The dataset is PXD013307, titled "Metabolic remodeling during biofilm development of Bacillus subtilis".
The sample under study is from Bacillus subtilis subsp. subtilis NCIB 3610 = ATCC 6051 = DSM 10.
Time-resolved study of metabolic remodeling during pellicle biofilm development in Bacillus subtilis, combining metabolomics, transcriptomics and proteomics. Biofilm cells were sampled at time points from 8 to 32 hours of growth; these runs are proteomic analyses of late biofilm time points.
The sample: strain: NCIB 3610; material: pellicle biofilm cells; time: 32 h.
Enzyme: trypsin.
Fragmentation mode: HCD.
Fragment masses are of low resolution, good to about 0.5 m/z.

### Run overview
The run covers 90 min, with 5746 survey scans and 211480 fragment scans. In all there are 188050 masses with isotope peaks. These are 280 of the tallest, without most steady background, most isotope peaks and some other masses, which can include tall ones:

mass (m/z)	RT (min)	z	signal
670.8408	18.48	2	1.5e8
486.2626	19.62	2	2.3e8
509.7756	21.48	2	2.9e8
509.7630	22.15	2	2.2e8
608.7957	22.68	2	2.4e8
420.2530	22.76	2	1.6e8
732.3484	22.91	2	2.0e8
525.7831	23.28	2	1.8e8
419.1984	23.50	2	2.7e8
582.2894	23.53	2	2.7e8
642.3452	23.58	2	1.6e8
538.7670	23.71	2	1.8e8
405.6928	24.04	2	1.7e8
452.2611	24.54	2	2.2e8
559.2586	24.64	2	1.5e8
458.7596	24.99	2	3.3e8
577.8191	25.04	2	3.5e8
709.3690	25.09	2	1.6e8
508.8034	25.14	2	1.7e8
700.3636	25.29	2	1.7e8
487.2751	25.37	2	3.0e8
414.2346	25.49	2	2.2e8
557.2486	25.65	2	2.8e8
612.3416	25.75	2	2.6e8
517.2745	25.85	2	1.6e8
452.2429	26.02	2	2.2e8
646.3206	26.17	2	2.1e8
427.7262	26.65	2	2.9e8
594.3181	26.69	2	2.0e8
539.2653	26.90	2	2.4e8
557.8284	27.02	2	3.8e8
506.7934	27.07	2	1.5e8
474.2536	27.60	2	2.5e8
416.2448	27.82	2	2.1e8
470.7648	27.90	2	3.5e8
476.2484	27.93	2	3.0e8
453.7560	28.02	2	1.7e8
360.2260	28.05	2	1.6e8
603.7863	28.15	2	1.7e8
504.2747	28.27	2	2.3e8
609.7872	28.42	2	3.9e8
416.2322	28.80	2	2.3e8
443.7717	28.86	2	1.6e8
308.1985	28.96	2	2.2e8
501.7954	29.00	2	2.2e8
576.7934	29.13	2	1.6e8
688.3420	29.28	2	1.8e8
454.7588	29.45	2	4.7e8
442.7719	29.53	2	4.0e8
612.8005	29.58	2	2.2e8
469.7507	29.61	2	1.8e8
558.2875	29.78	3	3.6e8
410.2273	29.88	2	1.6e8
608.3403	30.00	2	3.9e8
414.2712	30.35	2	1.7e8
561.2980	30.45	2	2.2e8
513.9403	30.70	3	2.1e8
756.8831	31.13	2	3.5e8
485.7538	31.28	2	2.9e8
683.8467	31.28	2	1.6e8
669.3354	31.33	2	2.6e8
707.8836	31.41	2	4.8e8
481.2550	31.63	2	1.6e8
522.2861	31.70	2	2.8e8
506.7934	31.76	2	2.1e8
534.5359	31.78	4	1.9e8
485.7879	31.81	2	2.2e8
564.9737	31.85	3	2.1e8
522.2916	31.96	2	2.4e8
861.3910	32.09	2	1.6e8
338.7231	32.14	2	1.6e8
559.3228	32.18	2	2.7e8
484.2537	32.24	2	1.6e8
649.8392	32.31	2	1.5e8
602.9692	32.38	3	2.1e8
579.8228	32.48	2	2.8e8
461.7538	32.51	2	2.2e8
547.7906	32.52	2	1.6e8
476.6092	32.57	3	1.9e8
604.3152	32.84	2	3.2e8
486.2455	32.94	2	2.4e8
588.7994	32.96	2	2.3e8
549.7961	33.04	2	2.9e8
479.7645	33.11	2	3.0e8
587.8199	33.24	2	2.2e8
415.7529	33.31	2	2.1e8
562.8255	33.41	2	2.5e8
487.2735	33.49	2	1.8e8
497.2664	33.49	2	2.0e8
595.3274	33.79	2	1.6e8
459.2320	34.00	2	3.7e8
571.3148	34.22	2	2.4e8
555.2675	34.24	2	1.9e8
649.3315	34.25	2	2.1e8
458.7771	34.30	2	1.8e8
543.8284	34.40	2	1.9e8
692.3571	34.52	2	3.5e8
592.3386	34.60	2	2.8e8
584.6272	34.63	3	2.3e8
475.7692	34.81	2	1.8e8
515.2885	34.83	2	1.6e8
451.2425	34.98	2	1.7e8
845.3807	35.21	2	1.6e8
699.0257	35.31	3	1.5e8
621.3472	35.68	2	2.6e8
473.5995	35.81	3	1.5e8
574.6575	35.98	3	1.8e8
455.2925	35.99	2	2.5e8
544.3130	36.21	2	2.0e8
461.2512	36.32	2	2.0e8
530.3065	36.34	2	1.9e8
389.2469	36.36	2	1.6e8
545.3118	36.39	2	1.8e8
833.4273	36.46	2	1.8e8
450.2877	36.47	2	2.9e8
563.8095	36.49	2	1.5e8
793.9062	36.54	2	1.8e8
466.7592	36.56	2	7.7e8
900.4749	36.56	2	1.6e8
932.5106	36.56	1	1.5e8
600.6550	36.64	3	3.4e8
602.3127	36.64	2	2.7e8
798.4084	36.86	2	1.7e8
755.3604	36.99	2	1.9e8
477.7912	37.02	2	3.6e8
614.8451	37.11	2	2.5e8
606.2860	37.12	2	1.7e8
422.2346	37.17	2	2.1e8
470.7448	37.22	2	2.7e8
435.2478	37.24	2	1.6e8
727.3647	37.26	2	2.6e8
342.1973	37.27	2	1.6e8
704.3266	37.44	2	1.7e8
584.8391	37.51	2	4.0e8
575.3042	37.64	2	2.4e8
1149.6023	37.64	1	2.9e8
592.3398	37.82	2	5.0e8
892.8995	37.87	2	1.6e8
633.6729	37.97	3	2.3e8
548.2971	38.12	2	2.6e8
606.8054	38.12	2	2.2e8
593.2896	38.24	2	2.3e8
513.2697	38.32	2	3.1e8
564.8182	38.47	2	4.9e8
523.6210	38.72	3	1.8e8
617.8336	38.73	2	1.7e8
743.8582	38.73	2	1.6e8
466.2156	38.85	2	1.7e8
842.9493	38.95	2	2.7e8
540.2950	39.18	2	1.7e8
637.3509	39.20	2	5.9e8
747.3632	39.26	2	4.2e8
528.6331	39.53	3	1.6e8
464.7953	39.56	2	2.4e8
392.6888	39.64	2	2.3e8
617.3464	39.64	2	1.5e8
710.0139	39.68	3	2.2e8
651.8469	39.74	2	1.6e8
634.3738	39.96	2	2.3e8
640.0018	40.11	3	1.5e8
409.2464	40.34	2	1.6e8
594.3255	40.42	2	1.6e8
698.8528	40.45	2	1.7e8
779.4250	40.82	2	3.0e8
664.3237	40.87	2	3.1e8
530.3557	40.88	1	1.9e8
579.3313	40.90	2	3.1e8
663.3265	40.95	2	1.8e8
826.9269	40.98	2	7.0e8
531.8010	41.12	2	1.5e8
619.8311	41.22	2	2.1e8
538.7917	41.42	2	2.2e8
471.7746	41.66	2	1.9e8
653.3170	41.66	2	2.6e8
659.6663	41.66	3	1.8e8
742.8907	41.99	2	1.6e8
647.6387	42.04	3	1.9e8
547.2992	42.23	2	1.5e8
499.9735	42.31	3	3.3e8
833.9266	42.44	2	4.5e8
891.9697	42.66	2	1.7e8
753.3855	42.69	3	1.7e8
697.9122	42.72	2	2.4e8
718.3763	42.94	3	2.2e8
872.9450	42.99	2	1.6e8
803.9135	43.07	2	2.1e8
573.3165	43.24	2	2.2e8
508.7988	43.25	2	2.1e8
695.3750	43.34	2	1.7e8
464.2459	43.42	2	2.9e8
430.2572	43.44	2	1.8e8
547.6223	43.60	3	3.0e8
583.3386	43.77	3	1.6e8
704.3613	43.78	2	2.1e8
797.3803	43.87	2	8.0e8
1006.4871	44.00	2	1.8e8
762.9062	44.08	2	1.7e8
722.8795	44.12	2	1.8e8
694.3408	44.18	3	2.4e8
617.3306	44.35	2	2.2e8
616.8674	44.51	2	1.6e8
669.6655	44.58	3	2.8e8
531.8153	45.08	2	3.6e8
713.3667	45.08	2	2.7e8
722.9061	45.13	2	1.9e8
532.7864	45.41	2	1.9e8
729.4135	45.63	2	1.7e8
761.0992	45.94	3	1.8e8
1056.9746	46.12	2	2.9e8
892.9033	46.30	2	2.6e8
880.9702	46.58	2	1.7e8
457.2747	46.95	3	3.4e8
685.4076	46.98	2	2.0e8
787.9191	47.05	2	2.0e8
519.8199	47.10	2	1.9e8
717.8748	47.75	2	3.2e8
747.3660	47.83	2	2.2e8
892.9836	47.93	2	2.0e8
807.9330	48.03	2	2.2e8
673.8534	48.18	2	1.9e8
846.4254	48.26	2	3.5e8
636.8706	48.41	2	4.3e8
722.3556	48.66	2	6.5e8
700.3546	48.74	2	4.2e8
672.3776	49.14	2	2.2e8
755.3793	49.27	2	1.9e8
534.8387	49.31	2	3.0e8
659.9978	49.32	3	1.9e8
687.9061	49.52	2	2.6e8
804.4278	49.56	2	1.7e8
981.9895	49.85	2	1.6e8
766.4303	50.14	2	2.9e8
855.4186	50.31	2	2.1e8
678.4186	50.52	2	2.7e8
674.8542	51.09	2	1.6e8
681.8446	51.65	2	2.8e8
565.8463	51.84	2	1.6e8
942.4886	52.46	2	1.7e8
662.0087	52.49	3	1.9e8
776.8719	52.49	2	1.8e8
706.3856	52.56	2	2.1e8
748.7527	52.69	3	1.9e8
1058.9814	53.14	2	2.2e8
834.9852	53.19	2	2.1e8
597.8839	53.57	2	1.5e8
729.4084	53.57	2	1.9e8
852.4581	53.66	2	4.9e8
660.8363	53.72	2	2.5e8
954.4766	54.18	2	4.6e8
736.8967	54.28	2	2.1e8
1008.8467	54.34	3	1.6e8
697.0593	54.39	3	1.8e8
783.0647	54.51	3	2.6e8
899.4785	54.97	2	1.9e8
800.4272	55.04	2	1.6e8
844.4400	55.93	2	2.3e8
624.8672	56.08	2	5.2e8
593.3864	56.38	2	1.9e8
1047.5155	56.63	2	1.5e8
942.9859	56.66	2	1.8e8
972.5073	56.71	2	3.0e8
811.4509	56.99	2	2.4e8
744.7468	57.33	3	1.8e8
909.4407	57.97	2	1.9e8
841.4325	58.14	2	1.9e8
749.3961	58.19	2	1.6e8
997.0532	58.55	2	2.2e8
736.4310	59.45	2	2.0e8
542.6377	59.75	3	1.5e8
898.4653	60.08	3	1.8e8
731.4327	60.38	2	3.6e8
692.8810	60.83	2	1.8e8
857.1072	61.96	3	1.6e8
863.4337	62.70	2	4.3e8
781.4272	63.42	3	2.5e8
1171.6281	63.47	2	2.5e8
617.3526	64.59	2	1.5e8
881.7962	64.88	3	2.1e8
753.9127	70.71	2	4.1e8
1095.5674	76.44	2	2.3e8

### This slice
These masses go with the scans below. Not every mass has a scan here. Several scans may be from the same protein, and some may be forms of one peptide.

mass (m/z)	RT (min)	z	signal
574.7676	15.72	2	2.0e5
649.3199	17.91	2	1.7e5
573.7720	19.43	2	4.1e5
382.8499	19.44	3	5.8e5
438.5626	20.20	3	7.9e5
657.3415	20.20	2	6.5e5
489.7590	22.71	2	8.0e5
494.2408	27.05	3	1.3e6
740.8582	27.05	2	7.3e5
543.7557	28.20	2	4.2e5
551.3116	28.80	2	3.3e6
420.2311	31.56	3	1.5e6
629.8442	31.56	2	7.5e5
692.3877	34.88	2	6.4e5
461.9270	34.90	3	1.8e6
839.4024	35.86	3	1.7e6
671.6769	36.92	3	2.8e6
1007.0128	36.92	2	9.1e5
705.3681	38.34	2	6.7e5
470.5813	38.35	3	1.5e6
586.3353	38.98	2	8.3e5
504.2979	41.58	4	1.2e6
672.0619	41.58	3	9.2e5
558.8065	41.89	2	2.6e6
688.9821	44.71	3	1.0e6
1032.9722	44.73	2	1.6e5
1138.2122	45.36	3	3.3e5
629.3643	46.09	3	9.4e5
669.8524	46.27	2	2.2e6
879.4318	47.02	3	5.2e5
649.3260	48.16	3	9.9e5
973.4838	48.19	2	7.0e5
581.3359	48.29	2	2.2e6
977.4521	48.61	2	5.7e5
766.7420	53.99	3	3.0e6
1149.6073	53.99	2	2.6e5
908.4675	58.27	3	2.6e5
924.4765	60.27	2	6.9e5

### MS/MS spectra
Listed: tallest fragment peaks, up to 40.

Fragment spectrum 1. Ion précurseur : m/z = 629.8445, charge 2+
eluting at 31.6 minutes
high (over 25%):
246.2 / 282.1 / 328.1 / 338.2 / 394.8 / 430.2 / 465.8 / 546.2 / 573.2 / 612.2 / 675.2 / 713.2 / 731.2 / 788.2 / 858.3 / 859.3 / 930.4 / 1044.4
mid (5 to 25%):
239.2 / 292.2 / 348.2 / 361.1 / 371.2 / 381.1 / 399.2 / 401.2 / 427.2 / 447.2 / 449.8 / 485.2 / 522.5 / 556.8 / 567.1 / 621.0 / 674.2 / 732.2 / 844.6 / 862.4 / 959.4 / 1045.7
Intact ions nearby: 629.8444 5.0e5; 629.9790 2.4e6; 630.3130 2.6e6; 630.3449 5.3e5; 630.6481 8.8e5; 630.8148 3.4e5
Peptide: VSLTPYLHSNK 99%
Ion assignments: 348.2 is y3, 485.2 is y4, 381.1 is y6^2, 858.3 is y7, 430.2 is y7^2, 959.4 is y8, 401.2 is b4, 556.8 is b10^2, 282.1 is b3-H2O, 621.0 is p-H2O^2

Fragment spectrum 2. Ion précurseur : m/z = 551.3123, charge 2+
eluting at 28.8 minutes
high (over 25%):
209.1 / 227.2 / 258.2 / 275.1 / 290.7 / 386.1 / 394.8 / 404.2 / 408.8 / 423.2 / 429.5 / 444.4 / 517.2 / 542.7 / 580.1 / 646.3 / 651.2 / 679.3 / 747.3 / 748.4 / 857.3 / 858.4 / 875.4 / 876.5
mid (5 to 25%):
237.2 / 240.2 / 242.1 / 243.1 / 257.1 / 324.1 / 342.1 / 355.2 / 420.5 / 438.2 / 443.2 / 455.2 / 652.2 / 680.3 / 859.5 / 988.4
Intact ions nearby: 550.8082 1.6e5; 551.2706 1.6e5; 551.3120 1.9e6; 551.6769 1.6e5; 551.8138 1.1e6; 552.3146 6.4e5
Peptide: LLQTELEQK 99%
Ion assignments: 275.1 is y2, 404.2 is y3, 517.2 is y4, 646.3 is y5, 324.1 is y5^2, 747.3 is y6, 875.4 is y7, 988.4 is y8, 227.2 is b2, 355.2 is b3, 257.1 is y2-H2O, 209.1 is b2-H2O, 438.2 is b4-H2O or y7^2, 748.4 is y6 iso1, 876.5 is y7 iso1

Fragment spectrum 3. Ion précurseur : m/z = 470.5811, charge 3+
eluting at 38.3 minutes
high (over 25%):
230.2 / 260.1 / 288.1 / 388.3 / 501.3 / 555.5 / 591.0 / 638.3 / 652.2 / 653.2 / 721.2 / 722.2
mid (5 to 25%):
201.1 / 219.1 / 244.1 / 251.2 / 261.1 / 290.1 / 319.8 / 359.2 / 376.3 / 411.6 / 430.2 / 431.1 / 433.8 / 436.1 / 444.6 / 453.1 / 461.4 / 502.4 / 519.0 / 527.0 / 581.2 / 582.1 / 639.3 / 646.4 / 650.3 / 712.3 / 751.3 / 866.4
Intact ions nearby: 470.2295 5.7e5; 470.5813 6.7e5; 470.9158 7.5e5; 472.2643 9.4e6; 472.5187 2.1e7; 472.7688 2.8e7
Peptide: TQAGWDIHIGGVR 99%
Ion assignments: 388.3 is y4, 501.3 is y5, 638.3 is y6, 319.8 is y6^2, 751.3 is y7, 376.3 is y7^2, 866.4 is y8, 433.8 is y8^2, 527.0 is y9^2, 555.5 is y10^2, 591.0 is y11^2, 230.2 is b2, 251.2 is y5^2 or y7^3, 502.4 is y5 iso1, 639.3 is y6 iso1

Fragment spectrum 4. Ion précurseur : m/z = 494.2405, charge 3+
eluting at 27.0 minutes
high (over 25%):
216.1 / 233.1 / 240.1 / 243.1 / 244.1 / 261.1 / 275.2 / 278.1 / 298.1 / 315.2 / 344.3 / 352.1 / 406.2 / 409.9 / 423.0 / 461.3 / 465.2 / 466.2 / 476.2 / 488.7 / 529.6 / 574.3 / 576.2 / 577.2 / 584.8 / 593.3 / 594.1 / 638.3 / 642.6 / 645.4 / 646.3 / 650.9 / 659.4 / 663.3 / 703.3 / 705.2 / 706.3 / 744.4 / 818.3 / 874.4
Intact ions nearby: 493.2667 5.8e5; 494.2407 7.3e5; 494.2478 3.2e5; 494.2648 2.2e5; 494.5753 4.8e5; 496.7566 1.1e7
Peptide: YNQQELEDWKK 99%
Ion assignments: 275.2 is y2, 461.3 is y3, 576.2 is y4, 705.2 is y5, 818.3 is y6, 409.9 is y6^2, 659.4 is y10^2, 278.1 is b2, 406.2 is b3, 663.3 is b5, 706.3 is y5 iso1

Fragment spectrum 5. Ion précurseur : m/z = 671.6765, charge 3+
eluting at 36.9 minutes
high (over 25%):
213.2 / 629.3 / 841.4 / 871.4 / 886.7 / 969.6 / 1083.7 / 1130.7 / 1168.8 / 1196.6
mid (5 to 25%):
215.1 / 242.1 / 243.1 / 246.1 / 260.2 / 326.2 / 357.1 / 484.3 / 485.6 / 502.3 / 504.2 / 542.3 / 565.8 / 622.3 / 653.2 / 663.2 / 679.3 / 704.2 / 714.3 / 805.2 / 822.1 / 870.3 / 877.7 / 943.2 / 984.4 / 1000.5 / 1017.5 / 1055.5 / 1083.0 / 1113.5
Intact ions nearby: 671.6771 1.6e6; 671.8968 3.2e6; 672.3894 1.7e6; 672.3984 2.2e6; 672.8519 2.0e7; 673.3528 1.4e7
Peptide: GAIEDAVHTNSLTTVEEVK 90%
Ion assignments: 246.1 is y2, 504.2 is y4, 704.2 is y6, 805.2 is y7, 679.3 is y12^2, 822.1 is y15^2, 886.7 is y16^2, 943.2 is y17^2, 629.3 is y17^3, 242.1 is b3, 357.1 is y3-H2O, 969.6 is y18-H2O^2

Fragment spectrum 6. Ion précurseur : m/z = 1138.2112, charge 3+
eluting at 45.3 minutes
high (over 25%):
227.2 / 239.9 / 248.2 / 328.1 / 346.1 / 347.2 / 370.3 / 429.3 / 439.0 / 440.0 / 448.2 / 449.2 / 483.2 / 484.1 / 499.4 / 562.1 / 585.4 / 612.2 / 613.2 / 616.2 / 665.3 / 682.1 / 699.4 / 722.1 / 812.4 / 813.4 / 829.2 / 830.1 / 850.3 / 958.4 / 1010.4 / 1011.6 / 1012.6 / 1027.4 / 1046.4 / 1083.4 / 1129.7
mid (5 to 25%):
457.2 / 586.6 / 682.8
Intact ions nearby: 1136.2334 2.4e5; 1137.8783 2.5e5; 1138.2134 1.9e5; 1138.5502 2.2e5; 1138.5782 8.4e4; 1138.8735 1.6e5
Peptide: KQIIEPETSGPLFESMPSSETIC(+57.02)QC(+57.02)NTVTK via the M+1 peak 90%
Ion assignments: 248.2 is y2, 448.2 is y4, 562.1 is y5, 722.1 is y6, 850.3 is y7, 1010.4 is y8, 370.3 is b3, 483.2 is b4, 612.2 is b5, 1083.4 is b10, 829.2 is b15^2, 613.2 is b5 iso1, 1011.6 is y8 iso1

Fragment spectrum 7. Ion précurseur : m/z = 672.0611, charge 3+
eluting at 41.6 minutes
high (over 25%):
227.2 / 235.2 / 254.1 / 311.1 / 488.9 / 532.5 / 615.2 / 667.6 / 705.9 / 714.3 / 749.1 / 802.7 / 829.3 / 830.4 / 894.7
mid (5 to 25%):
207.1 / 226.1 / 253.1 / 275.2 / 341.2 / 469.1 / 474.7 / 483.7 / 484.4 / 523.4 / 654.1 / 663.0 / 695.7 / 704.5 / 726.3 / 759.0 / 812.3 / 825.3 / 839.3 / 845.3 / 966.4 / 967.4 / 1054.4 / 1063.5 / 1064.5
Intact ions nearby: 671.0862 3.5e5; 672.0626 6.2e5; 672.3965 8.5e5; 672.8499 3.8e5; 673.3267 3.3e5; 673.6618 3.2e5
Peptide: LIVATGSSPHILPIPGADKK 90%
Ion assignments: 275.2 is y2, 615.2 is y6, 825.3 is y8, 759.0 is y15^2, 845.3 is y17^2, 894.7 is y18^2, 227.2 is b2, 749.1 is b15^2

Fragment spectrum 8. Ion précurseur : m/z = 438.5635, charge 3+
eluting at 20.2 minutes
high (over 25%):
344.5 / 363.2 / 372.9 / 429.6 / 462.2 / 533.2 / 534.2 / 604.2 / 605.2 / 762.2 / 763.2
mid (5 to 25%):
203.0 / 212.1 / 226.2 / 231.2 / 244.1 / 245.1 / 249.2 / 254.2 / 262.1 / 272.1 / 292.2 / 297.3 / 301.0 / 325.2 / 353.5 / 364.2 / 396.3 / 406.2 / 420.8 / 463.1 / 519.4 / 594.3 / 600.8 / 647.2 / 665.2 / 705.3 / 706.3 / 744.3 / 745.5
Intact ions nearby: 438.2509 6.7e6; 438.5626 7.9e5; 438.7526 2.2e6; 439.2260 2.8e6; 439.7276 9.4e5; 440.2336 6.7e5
Peptide: IYDEQAGVYKK 90%
Ion assignments: 594.3 is y5, 462.2 is y8^2, 600.8 is y10^2, 325.2 is b5^2, 249.2 is a2, 519.4 is y9^2 or y4-H2O

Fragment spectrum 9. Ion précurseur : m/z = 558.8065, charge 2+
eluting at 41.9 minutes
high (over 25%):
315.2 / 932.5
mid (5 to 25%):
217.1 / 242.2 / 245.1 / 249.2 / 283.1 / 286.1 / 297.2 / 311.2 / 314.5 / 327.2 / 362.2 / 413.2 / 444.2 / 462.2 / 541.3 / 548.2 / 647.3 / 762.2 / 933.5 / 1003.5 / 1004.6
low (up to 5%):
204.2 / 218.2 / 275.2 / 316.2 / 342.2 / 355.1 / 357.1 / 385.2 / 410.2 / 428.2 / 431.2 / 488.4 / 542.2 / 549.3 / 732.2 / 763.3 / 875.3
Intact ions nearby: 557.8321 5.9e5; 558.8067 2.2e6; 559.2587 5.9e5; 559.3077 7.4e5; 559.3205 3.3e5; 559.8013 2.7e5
Peptide: IAGIDVWSAGK 99%
Ion assignments: 204.2 is y2, 275.2 is y3, 362.2 is y4, 548.2 is y5, 647.3 is y6, 762.2 is y7, 932.5 is y9, 1003.5 is y10, 242.2 is b3, 355.1 is b4, 315.2 is y6-H2O^2, 327.2 is a4, 541.3 is a6, 549.3 is y5 iso1, 763.3 is y7 iso1, 933.5 is y9 iso1, 1004.6 is y10 iso1

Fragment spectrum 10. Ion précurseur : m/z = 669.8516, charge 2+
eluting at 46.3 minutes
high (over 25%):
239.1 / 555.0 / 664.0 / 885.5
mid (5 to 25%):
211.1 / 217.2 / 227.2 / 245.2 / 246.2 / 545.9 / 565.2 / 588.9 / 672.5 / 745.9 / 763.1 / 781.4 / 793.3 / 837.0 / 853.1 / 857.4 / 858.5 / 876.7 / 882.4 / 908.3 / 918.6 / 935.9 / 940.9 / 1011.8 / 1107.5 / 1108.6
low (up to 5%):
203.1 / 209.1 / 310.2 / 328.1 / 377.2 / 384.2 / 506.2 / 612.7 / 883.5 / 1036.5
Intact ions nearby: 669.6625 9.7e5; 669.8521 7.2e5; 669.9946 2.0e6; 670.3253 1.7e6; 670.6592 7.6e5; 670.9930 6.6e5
Peptide: ETPETFQFIVK 99%
Ion assignments: 781.4 is y6, 882.4 is y7, 1011.8 is y8, 1108.6 is y9, 555.0 is y9^2, 328.1 is b3, 545.9 is y9-H2O^2, 310.2 is b3-H2O, 203.1 is a2, 883.5 is y7 iso1

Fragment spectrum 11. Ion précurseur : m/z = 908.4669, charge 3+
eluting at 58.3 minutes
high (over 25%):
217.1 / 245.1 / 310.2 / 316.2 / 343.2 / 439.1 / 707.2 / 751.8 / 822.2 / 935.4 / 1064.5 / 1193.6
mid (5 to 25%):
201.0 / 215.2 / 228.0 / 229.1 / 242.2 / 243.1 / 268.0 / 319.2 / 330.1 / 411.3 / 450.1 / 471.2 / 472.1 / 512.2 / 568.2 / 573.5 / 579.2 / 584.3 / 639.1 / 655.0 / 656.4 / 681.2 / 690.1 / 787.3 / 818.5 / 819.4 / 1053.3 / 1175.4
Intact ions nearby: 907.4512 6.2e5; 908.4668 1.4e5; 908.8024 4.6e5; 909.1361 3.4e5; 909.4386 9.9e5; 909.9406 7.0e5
Peptide: LQAYSSHFPIVELDASFYAIQPAR 90%
Ion assignments: 343.2 is y3, 471.2 is y4, 584.3 is y5, 818.5 is y7, 242.2 is b2, 787.3 is b7, 228.0 is y2-H2O, 819.4 is y7 iso1

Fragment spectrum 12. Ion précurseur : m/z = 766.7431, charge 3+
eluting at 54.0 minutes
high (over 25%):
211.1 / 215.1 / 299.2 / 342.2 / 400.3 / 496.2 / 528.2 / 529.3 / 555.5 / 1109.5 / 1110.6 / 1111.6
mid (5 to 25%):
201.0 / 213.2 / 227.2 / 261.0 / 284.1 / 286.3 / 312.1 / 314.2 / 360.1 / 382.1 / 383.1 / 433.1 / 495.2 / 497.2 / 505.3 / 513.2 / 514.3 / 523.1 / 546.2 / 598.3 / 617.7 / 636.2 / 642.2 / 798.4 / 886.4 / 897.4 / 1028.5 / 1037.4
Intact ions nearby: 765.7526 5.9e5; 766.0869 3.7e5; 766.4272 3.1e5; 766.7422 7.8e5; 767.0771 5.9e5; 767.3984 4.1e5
Peptide: TIANIIEAYSIPDVSITHGQR 99%
Ion assignments: 360.1 is y3, 497.2 is y4, 598.3 is y5, 798.4 is y7, 897.4 is y8, 1109.5 is y10, 555.5 is y10^2, 215.1 is b2, 400.3 is b4, 513.2 is b5, 342.2 is y3-H2O, 546.2 is y10-H2O^2, 382.1 is b4-H2O, 383.1 is b4-NH3, 496.2 is b5-NH3, 495.2 is b5-H2O or b9^2, 1110.6 is y10 iso1

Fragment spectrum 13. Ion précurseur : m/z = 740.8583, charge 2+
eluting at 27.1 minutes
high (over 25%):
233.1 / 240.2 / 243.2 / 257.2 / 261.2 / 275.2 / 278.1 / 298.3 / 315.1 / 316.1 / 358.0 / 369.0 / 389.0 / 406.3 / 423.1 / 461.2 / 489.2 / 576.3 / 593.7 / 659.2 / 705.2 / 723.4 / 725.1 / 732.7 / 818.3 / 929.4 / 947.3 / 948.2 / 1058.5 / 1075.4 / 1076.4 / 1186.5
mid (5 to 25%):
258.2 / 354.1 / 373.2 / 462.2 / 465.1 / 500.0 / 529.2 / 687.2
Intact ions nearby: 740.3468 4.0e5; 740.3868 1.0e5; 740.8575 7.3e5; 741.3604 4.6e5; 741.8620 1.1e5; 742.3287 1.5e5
The same neutral mass as scan 4, in a different charge state and at about the same time. The peaks in common include scan 4's b2, b3, y2, y3, y4, y5, y6 and y10^2.
Peptide: YNQQELEDWKK 99%
Ion assignments: 275.2 is y2, 461.2 is y3, 576.3 is y4, 705.2 is y5, 818.3 is y6, 947.3 is y7, 1075.4 is y8, 659.2 is y10^2, 278.1 is b2, 406.3 is b3, 257.2 is y2-H2O, 929.4 is y7-H2O, 465.1 is y7-H2O^2, 529.2 is y8-H2O^2, 462.2 is y3 iso1, 1076.4 is y8 iso1

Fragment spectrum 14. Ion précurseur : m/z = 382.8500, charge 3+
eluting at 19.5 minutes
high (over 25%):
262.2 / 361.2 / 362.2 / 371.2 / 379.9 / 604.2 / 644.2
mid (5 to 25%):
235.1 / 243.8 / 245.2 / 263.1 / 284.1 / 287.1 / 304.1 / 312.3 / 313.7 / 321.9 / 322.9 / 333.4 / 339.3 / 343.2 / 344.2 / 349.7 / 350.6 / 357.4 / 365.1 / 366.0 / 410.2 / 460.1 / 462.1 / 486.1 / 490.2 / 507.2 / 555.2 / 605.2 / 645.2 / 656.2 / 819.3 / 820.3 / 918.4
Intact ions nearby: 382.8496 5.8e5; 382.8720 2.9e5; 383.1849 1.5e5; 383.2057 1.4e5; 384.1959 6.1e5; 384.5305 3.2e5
Peptide: MPVYTNEHR 90%
Ion assignments: 312.3 is y2, 555.2 is y4, 656.2 is y5, 819.3 is y6, 410.2 is y6^2, 918.4 is y7, 460.1 is y7^2, 339.3 is y8^3, 820.3 is y6 iso1

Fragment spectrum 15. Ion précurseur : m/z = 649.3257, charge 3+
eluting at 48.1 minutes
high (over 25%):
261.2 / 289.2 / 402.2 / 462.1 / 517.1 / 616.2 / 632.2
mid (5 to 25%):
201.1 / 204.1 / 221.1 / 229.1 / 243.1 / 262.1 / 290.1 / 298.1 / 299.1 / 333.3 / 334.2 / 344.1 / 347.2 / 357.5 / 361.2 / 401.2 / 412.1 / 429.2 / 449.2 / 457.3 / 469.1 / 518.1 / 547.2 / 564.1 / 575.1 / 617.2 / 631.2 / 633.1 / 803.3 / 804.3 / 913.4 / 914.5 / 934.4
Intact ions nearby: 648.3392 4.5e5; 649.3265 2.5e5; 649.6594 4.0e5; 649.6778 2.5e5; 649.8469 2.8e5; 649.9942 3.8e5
Peptide: RPFTNPAEVMNQLDWK 90%
Ion assignments: 333.3 is y2, 803.3 is y6, 402.2 is y6^2, 934.4 is y7, 517.1 is y8^2, 401.2 is b3, 201.1 is b3^2, 616.2 is b5, 357.5 is b6^2, 913.4 is b8, 457.3 is b8^2, 804.3 is y6 iso1, 914.5 is b8 iso1

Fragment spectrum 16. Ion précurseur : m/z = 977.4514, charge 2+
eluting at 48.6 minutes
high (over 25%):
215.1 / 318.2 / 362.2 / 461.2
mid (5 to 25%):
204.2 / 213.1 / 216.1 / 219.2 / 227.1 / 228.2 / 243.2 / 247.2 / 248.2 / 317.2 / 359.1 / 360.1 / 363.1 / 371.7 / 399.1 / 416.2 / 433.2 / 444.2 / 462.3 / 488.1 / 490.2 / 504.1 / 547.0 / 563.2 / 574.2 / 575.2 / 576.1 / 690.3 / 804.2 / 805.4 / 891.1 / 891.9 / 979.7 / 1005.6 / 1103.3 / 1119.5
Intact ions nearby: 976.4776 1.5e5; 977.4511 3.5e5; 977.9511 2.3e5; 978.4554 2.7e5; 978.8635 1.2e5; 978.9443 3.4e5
Peptide: DVFVLFNNNSGGDAADNGK 99%
Ion assignments: 204.2 is y2, 318.2 is y3, 433.2 is y4, 504.1 is y5, 575.2 is y6, 690.3 is y7, 804.2 is y9, 1119.5 is y12, 215.1 is b2, 362.2 is b3, 461.2 is b4, 574.2 is b5, 416.2 is y4-NH3, 363.1 is b3 iso1, 462.3 is b4 iso1

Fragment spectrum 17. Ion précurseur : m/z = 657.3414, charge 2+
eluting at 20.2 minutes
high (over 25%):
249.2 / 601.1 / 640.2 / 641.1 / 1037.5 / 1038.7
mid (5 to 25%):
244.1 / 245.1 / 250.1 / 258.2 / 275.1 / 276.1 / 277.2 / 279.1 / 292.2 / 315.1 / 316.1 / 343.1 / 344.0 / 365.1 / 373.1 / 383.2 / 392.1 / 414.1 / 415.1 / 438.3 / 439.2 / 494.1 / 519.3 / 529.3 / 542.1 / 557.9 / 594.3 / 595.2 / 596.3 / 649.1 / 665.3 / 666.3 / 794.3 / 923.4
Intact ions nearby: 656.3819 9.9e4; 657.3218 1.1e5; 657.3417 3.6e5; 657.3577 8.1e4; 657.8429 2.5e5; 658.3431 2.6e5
Peptide: IYDEQAGVYKK 99%
Ion assignments: 275.1 is y2, 438.3 is y3, 594.3 is y5, 665.3 is y6, 1037.5 is y9, 601.1 is y10^2, 277.2 is b2, 392.1 is b3, 258.2 is y2-NH3, 249.2 is a2, 519.3 is y4-H2O or y9^2

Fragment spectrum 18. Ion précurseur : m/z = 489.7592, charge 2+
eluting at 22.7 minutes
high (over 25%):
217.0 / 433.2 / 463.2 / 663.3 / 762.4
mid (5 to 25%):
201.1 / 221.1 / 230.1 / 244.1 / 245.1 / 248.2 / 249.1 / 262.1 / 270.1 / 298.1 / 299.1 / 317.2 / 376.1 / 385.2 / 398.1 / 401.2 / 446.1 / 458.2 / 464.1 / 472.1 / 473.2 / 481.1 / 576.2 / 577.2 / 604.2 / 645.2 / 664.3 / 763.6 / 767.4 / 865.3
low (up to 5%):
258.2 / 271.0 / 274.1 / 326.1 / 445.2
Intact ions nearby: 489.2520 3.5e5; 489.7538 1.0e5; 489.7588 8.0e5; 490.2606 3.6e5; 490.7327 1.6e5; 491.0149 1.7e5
Peptide: DTVSISGATK 99%
Ion assignments: 248.2 is y2, 376.1 is y4, 463.2 is y5, 576.2 is y6, 663.3 is y7, 762.4 is y8, 217.0 is b2, 230.1 is y2-H2O, 445.2 is y5-H2O, 446.1 is y5-NH3, 298.1 is b3-H2O, 385.2 is b4-H2O, 464.1 is y5 iso1, 577.2 is y6 iso1, 664.3 is y7 iso1, 763.6 is y8 iso1

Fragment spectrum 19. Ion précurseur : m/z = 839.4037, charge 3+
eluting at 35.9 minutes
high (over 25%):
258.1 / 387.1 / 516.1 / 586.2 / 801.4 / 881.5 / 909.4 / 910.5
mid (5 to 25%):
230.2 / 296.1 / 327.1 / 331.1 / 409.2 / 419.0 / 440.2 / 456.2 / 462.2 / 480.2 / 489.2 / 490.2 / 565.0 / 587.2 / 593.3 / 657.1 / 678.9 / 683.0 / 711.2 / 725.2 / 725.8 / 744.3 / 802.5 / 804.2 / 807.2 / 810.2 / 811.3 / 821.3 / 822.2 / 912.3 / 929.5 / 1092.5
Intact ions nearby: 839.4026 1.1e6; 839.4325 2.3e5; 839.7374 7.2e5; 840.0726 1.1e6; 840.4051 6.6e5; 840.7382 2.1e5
Peptide: ALASHIC(+57.02)GVPC(+57.02)EEYQGSAPSAALK 99%
Ion assignments: 331.1 is y3, 489.2 is y5, 586.2 is y6, 744.3 is y8, 801.4 is y9, 929.5 is y10, 1092.5 is y11, 804.2 is y15^2, 480.2 is b5, 593.3 is b6, 909.4 is b9, 462.2 is b5-H2O, 725.2 is y20^3 or a7, 587.2 is y6 iso1, 802.5 is y9 iso1, 910.5 is b9 iso1

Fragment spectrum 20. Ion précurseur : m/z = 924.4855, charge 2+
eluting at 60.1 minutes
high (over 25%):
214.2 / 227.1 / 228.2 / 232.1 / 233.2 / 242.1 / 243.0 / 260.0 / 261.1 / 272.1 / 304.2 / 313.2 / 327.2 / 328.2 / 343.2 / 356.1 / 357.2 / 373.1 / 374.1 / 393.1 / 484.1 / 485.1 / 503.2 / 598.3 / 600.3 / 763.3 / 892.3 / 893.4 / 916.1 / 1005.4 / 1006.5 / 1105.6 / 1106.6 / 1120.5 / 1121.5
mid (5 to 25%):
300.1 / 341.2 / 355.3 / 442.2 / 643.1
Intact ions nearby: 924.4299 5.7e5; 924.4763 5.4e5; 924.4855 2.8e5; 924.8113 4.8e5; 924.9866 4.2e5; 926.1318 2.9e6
Peptide: QMLELLDIEYSGLAPR 99%
Ion assignments: 272.1 is y2, 343.2 is y3, 600.3 is y6, 763.3 is y7, 892.3 is y8, 1005.4 is y9, 503.2 is y9^2, 1120.5 is y10, 260.0 is b2, 373.1 is b3, 242.1 is b2-H2O, 243.0 is b2-NH3, 356.1 is b3-NH3, 484.1 is b4-H2O, 485.1 is b4-NH3, 232.1 is a2

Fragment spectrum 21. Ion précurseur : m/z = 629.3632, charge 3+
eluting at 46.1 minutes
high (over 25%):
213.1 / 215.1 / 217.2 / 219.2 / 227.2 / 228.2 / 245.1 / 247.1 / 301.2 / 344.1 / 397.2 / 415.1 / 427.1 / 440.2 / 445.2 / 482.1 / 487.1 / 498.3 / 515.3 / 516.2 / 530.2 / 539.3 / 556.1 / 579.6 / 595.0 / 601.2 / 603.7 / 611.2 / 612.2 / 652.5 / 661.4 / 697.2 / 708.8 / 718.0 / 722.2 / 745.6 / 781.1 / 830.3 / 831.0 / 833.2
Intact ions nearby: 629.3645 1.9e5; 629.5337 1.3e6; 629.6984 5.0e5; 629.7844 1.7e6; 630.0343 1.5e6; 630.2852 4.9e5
Compared with scan 7, the neutral mass is about 128.09 Da lighter. The peaks in common include that scan's b2. Moved by the same mass, divided by the ion's charge: that scan's y6 to 487.1 (y5 here), y8 to 697.2 (y7 here), y17^2 to 781.1 (y16^2 here), y18^2 to 830.3 (y17^2 here).
Peptide: LIVATGSSPHILPIPGADK 99%
Ion assignments: 487.1 is y5, 697.2 is y7, 579.6 is y11^2, 745.6 is y15^2, 781.1 is y16^2, 830.3 is y17^2, 227.2 is b2, 397.2 is b4, 498.3 is b5, 482.1 is b10^2, 539.3 is b11^2

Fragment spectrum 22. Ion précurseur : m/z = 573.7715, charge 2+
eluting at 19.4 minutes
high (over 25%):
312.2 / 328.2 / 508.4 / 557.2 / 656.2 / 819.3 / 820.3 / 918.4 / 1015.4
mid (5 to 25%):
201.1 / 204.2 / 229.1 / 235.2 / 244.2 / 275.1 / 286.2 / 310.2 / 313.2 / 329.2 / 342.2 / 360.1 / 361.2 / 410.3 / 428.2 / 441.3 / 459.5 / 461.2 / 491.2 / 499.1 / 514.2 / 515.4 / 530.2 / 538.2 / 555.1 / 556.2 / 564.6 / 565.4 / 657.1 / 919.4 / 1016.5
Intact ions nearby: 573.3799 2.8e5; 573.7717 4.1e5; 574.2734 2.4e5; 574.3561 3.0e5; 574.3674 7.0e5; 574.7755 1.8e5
Same neutral mass as scan 14, at another charge and at about the same time. Shared peaks include that scan's y2, y4, y5, y6, y6^2 and y7.
Peptide: MPVYTNEHR 99%
Ion assignments: 312.2 is y2, 441.3 is y3, 555.1 is y4, 656.2 is y5, 819.3 is y6, 410.3 is y6^2, 918.4 is y7, 1015.4 is y8, 508.4 is y8^2, 229.1 is b2, 328.2 is b3, 491.2 is b4, 538.2 is y4-NH3, 310.2 is b3-H2O, 201.1 is a2, 564.6 is p-H2O^2, 657.1 is y5 iso1, 820.3 is y6 iso1, 919.4 is y7 iso1, 1016.5 is y8 iso1

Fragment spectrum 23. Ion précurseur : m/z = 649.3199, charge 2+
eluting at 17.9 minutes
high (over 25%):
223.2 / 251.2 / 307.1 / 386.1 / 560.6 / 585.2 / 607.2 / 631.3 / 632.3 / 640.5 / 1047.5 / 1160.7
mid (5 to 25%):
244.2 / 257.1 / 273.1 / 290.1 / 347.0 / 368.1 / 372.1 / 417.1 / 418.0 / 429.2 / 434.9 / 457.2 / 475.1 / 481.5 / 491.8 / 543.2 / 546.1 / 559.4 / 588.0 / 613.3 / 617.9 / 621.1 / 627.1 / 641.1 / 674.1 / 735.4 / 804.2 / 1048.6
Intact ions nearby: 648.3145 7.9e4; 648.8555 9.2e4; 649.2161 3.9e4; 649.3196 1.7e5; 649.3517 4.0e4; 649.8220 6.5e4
Peptide: HLNELQQQC(+57.02)K 99%
Ion assignments: 307.1 is y2, 1047.5 is y8, 1160.7 is y9, 251.2 is b2, 607.2 is b5, 735.4 is b6, 290.1 is y2-NH3, 417.1 is y3-H2O, 546.1 is y4-NH3, 223.2 is a2, 640.5 is p-H2O^2, 1048.6 is y8 iso1

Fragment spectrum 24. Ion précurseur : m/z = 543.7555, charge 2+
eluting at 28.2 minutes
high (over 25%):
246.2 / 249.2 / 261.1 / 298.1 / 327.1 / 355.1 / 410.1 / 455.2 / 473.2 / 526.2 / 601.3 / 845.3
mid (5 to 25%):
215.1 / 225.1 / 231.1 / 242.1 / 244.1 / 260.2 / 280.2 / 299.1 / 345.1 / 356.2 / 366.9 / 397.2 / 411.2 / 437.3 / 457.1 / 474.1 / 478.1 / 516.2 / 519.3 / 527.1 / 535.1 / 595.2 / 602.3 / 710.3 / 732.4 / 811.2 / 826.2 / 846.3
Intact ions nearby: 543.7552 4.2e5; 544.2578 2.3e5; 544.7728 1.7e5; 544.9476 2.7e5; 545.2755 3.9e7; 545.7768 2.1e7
Peptide: (-17.03)-QGWMKPDGGK 95%
Ion assignments: 261.1 is y3, 473.2 is y5, 601.3 is y6, 732.4 is y7, 355.1 is b3, 826.2 is b7, 455.2 is y5-H2O, 327.1 is a3, 474.1 is y5 iso1, 602.3 is y6 iso1

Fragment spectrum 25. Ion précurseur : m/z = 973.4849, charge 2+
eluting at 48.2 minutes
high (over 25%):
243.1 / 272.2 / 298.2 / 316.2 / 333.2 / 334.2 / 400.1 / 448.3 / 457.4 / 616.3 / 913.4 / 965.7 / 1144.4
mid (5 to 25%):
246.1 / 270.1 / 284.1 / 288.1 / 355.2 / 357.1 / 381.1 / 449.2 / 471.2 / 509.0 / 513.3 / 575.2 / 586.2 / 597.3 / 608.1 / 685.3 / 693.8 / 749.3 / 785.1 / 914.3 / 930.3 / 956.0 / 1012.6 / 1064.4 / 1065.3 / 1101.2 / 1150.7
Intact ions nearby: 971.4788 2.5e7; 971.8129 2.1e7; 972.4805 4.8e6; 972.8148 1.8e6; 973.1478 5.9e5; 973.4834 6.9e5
Same neutral mass as scan 15, in a different charge state and at about the same time. Recurring here: that scan's b5, b8, b8^2 and y2.
Peptide: RPFTNPAEVMNQLDWK 90%
Ion assignments: 333.2 is y2, 448.3 is y3, 616.3 is b5, 913.4 is b8, 457.4 is b8^2, 1012.6 is b9, 316.2 is y2-NH3, 685.3 is a6, 449.2 is y3 iso1, 914.3 is b8 iso1

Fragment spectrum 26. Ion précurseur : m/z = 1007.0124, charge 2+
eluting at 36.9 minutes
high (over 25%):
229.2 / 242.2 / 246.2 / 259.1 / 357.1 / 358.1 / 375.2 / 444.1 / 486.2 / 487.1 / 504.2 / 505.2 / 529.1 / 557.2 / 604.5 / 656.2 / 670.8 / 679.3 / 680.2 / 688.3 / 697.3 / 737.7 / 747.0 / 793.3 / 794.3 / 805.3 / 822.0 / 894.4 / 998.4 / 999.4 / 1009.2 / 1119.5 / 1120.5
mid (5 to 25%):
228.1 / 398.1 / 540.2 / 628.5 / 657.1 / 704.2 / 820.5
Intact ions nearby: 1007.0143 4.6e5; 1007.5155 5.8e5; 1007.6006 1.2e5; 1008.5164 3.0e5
The same neutral mass as scan 5, in a different charge state and at about the same time. Shared peaks include that scan's b3, y2, y4, y6, y7, y12^2 and y15^2.
Peptide: GAIEDAVHTNSLTTVEEVK 99%
Ion assignments: 246.2 is y2, 375.2 is y3, 504.2 is y4, 704.2 is y6, 805.3 is y7, 1119.5 is y10, 679.3 is y12^2, 822.0 is y15^2, 242.2 is b3, 486.2 is b5, 557.2 is b6, 656.2 is b7, 793.3 is b8, 894.4 is b9, 228.1 is y2-H2O, 628.5 is a7, 505.2 is y4 iso1, 794.3 is b8 iso1, 1120.5 is y10 iso1

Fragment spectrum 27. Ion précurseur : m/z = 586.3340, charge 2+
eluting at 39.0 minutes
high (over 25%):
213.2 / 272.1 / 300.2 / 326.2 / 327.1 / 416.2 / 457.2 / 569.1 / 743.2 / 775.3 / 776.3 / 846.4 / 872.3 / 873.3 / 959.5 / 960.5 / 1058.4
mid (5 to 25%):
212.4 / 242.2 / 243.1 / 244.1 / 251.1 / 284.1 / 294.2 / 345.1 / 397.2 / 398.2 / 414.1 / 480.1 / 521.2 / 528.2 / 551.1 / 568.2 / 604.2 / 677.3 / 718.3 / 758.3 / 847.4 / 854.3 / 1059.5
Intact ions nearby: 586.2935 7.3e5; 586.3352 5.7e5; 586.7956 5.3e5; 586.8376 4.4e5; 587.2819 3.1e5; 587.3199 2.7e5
Peptide: LVLAGNGMAGIR 99%
Ion assignments: 345.1 is y3, 416.2 is y4, 604.2 is y6, 718.3 is y7, 775.3 is y8, 846.4 is y9, 959.5 is y10, 1058.4 is y11, 213.2 is b2, 326.2 is b3, 397.2 is b4, 568.2 is b6, 327.1 is y3-H2O, 398.2 is y4-H2O, 758.3 is y8-NH3, 776.3 is y8 iso1, 847.4 is y9 iso1, 960.5 is y10 iso1, 1059.5 is y11 iso1

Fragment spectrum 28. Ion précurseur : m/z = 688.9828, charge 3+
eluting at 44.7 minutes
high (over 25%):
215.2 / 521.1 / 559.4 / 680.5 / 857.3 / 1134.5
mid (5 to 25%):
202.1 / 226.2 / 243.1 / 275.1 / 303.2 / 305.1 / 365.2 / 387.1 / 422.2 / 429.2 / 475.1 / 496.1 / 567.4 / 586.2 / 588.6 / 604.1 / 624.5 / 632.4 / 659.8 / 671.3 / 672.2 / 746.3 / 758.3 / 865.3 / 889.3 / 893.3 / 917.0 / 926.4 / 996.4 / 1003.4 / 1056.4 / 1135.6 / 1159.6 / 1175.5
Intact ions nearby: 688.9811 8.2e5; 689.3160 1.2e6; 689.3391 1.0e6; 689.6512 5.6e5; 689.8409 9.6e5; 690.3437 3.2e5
Peptide: TIEDC(+57.02)QALMNMAQHFQK 99%
Ion assignments: 275.1 is y2, 422.2 is y3, 758.3 is y6, 889.3 is y7, 1003.4 is y8, 1134.5 is y9, 624.5 is y10^2, 659.8 is y11^2, 926.4 is y15^2, 215.2 is b2, 588.6 is b10^2, 917.0 is y15-H2O^2, 680.5 is b12-H2O^2, 1135.6 is y9 iso1

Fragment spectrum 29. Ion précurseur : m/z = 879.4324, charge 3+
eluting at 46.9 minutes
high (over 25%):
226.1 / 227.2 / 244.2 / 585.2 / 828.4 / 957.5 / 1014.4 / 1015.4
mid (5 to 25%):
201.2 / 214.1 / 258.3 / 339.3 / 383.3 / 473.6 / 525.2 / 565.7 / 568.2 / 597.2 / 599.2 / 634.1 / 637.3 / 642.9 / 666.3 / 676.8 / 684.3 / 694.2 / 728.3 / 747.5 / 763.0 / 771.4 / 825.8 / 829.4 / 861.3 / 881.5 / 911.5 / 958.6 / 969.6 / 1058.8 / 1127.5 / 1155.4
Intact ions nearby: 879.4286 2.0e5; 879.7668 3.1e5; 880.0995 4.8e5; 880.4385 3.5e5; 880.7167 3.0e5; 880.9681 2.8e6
Peptide: AEGWIHSVC(+57.02)DEPQIGEGSVPTVLR 99%
Ion assignments: 585.2 is y5, 684.3 is y6, 771.4 is y7, 828.4 is y8, 957.5 is y9, 1014.4 is y10, 1127.5 is y11, 676.8 is y13^2, 1155.4 is b10, 642.9 is b11^2, 568.2 is y5-NH3, 666.3 is y6-H2O, 694.2 is b6 or y19^3, 829.4 is y8 iso1, 958.6 is y9 iso1, 1015.4 is y10 iso1

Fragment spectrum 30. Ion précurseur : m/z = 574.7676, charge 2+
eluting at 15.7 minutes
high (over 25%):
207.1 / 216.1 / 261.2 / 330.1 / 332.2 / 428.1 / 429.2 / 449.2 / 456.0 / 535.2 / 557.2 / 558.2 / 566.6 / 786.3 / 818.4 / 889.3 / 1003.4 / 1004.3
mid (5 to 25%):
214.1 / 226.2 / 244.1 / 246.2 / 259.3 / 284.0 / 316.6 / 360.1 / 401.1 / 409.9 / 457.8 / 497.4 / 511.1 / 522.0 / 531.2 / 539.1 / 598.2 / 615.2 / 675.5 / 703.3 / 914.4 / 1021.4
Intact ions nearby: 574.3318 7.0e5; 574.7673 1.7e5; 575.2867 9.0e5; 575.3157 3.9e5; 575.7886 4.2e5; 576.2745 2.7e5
Peptide: AYQGMTGHQR 99%
Ion assignments: 497.4 is y4, 598.2 is y5, 786.3 is y7, 914.4 is y8, 457.8 is y8^2, 207.1 is a2, 566.6 is p-NH3^2

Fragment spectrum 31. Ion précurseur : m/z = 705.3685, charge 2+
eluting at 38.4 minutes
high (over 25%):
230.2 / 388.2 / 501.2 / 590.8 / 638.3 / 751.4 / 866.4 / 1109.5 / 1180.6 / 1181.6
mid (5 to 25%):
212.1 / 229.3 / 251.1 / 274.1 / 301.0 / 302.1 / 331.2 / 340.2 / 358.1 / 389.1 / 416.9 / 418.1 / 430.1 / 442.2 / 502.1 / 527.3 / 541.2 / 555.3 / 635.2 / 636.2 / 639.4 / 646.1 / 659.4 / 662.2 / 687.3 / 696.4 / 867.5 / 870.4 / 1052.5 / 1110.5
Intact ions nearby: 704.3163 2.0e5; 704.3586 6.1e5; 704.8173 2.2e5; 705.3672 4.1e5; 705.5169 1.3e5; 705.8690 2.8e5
Same neutral mass as scan 3, at another charge and at about the same time. Shared peaks include scan 3's b2, y4, y5, y6, y7, y8, y10^2 and y11^2.
Peptide: TQAGWDIHIGGVR 99%
Ion assignments: 274.1 is y2, 331.2 is y3, 388.2 is y4, 501.2 is y5, 638.3 is y6, 751.4 is y7, 866.4 is y8, 1052.5 is y9, 1109.5 is y10, 555.3 is y10^2, 1180.6 is y11, 590.8 is y11^2, 230.2 is b2, 301.0 is b3, 358.1 is b4, 212.1 is b2-H2O, 340.2 is b4-H2O, 696.4 is p-H2O^2, 389.1 is y4 iso1, 502.1 is y5 iso1, 639.4 is y6 iso1, 867.5 is y8 iso1, 1110.5 is y10 iso1, 1181.6 is y11 iso1

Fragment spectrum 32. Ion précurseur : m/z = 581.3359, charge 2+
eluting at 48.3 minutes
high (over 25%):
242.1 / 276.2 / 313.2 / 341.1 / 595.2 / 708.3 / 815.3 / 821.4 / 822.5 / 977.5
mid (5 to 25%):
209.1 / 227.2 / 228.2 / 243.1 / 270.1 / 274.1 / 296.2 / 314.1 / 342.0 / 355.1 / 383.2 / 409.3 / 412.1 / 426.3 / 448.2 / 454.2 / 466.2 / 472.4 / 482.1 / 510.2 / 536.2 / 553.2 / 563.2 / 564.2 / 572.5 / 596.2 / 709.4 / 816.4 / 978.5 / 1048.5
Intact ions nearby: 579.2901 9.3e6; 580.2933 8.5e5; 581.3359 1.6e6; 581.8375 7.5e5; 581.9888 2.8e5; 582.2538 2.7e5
Peptide: LAGVILFGDTR 99%
Ion assignments: 276.2 is y2, 448.2 is y4, 595.2 is y5, 708.3 is y6, 355.1 is y6^2, 821.4 is y7, 977.5 is y9, 1048.5 is y10, 242.1 is b3, 341.1 is b4, 454.2 is b5, 313.2 is a4, 426.3 is a5, 572.5 is p-H2O^2, 596.2 is y5 iso1, 709.4 is y6 iso1, 822.5 is y7 iso1, 978.5 is y9 iso1

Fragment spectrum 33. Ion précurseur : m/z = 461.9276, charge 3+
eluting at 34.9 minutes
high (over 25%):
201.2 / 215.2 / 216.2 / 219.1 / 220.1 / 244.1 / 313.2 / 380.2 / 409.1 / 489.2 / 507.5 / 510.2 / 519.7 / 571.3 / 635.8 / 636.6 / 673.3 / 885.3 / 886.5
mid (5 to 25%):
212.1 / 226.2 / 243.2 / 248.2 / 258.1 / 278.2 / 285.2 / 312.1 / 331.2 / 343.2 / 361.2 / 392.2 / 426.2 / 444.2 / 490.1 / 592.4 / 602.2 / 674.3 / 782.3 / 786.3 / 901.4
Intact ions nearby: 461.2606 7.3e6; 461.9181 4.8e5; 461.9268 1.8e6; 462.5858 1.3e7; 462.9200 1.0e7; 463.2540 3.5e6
Peptide: LSGIKPADLPNMK 99%
Ion assignments: 278.2 is y2, 392.2 is y3, 489.2 is y4, 602.2 is y5, 885.3 is y8, 507.5 is y9^2, 592.4 is y11^2, 635.8 is y12^2, 201.2 is b2, 258.1 is b3, 782.3 is b8, 343.2 is a4, 490.1 is y4 iso1, 886.5 is y8 iso1

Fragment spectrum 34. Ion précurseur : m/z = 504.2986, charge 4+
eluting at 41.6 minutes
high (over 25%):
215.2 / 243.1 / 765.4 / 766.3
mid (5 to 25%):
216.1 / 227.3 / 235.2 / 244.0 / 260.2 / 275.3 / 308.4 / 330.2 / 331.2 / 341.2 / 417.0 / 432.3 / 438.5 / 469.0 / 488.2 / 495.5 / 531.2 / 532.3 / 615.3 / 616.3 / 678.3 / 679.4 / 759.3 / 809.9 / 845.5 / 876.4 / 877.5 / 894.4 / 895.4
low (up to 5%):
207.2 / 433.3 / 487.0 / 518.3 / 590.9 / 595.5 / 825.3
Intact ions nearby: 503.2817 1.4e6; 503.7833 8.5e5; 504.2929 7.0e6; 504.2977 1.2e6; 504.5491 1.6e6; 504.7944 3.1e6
Same neutral mass as scan 7, at another charge and at about the same time. The peaks in common include that scan's b2, y2, y6, y8, y17^2 and y18^2.
Peptide: LIVATGSSPHILPIPGADKK 99%
Ion assignments: 275.3 is y2, 518.3 is y5, 615.3 is y6, 308.4 is y6^2, 825.3 is y8, 809.9 is y16^2, 845.5 is y17^2, 894.4 is y18^2, 227.3 is b2, 616.3 is y6 iso1

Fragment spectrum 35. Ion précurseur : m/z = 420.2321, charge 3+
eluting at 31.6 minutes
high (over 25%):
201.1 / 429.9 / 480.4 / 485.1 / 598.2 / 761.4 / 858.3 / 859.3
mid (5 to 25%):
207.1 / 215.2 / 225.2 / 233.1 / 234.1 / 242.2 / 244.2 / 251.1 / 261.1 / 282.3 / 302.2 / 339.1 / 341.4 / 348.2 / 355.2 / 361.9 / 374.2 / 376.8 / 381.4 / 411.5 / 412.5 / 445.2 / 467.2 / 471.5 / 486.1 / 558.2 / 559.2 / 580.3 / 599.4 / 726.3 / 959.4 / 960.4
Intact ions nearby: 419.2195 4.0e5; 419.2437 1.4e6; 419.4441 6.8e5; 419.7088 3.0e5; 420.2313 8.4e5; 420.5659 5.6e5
The same neutral mass as scan 1, at another charge and at about the same time. The peaks in common include scan 1's y3, y4, y7, y7^2 and y8.
Peptide: VSLTPYLHSNK 99%
Ion assignments: 261.1 is y2, 348.2 is y3, 485.1 is y4, 598.2 is y5, 761.4 is y6, 858.3 is y7, 429.9 is y7^2, 959.4 is y8, 480.4 is y8^2, 467.2 is y4-H2O, 580.3 is y10^2 or y5-H2O, 486.1 is y4 iso1, 599.4 is y5 iso1, 859.3 is y7 iso1, 960.4 is y8 iso1

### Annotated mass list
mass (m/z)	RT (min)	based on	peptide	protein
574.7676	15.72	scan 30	AYQGMTGHQR	yunF
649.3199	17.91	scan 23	HLNELQQQC(+57.02)K	yunF
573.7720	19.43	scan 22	MPVYTNEHR	nasB
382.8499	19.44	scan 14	MPVYTNEHR	nasB
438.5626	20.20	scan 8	IYDEQAGVYKK	nasB
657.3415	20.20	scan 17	IYDEQAGVYKK	nasB
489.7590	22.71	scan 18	DTVSISGATK	nasB
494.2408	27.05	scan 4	YNQQELEDWKK	yunF
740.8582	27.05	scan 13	YNQQELEDWKK	yunF
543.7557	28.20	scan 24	(-17.03)-QGWMKPDGGK	yunF
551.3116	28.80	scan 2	LLQTELEQK	nasB
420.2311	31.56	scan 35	VSLTPYLHSNK	yunF
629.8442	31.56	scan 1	VSLTPYLHSNK	yunF
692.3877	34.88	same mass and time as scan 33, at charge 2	LSGIKPADLPNMK	nasB
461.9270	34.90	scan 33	LSGIKPADLPNMK	nasB
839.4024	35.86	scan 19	ALASHIC(+57.02)GVPC(+57.02)EEYQGSAPSAALK	nasB
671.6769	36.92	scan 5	GAIEDAVHTNSLTTVEEVK	nasB
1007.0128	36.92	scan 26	GAIEDAVHTNSLTTVEEVK	nasB
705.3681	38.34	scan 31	TQAGWDIHIGGVR	nasB
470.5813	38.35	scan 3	TQAGWDIHIGGVR	nasB
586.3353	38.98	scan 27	LVLAGNGMAGIR	nasB
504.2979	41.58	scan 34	LIVATGSSPHILPIPGADKK	nasB
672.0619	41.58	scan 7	LIVATGSSPHILPIPGADKK	nasB
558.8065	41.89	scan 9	IAGIDVWSAGK	nasB
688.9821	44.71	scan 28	TIEDC(+57.02)QALMNMAQHFQK	nasB
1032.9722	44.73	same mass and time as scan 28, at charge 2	TIEDC(+57.02)QALMNMAQHFQK	nasB
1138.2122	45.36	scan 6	KQIIEPETSGPLFESMPSSETIC(+57.02)QC(+57.02)NTVTK via the M+1 peak	nasB
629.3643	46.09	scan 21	LIVATGSSPHILPIPGADK	nasB
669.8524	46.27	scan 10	ETPETFQFIVK	yunF
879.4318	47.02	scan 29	AEGWIHSVC(+57.02)DEPQIGEGSVPTVLR	yunF
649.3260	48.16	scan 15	RPFTNPAEVMNQLDWK	nasB
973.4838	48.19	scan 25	RPFTNPAEVMNQLDWK	nasB
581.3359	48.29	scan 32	LAGVILFGDTR	nasB
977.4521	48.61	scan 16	DVFVLFNNNSGGDAADNGK	yunF
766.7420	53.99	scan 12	TIANIIEAYSIPDVSITHGQR	nasB
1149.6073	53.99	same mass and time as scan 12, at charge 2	TIANIIEAYSIPDVSITHGQR	nasB
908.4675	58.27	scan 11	LQAYSSHFPIVELDASFYAIQPAR	yunF
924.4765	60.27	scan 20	QMLELLDIEYSGLAPR	yunF

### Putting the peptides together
- Scans 1, 4, 10, 11, 13, 16, 20, 23, 24, 29, 30 and 35: 10 peptides of UPF0759 protein YunF (yunF, O32135). These scans cover residues 26-49, 57-77, 94-104, 162-185, 202-211 and 222-277 of its 282 residues.
- Scans 2, 3, 5, 6, 7, 8, 9, 12, 14, 15, 17, 18, 19, 21, 22, 25, 26, 27, 28, 31, 32, 33 and 34: 17 peptides of Assimilatory nitrate reductase electron transfer subunit (nasB, P42433). These scans cover residues 6-17, 105-124, 131-147, 192-200, 209-218, 298-332, 344-354, 362-372, 392-440, 495-510, 562-582, 585-597, 602-610 and 670-682 of its 771 residues.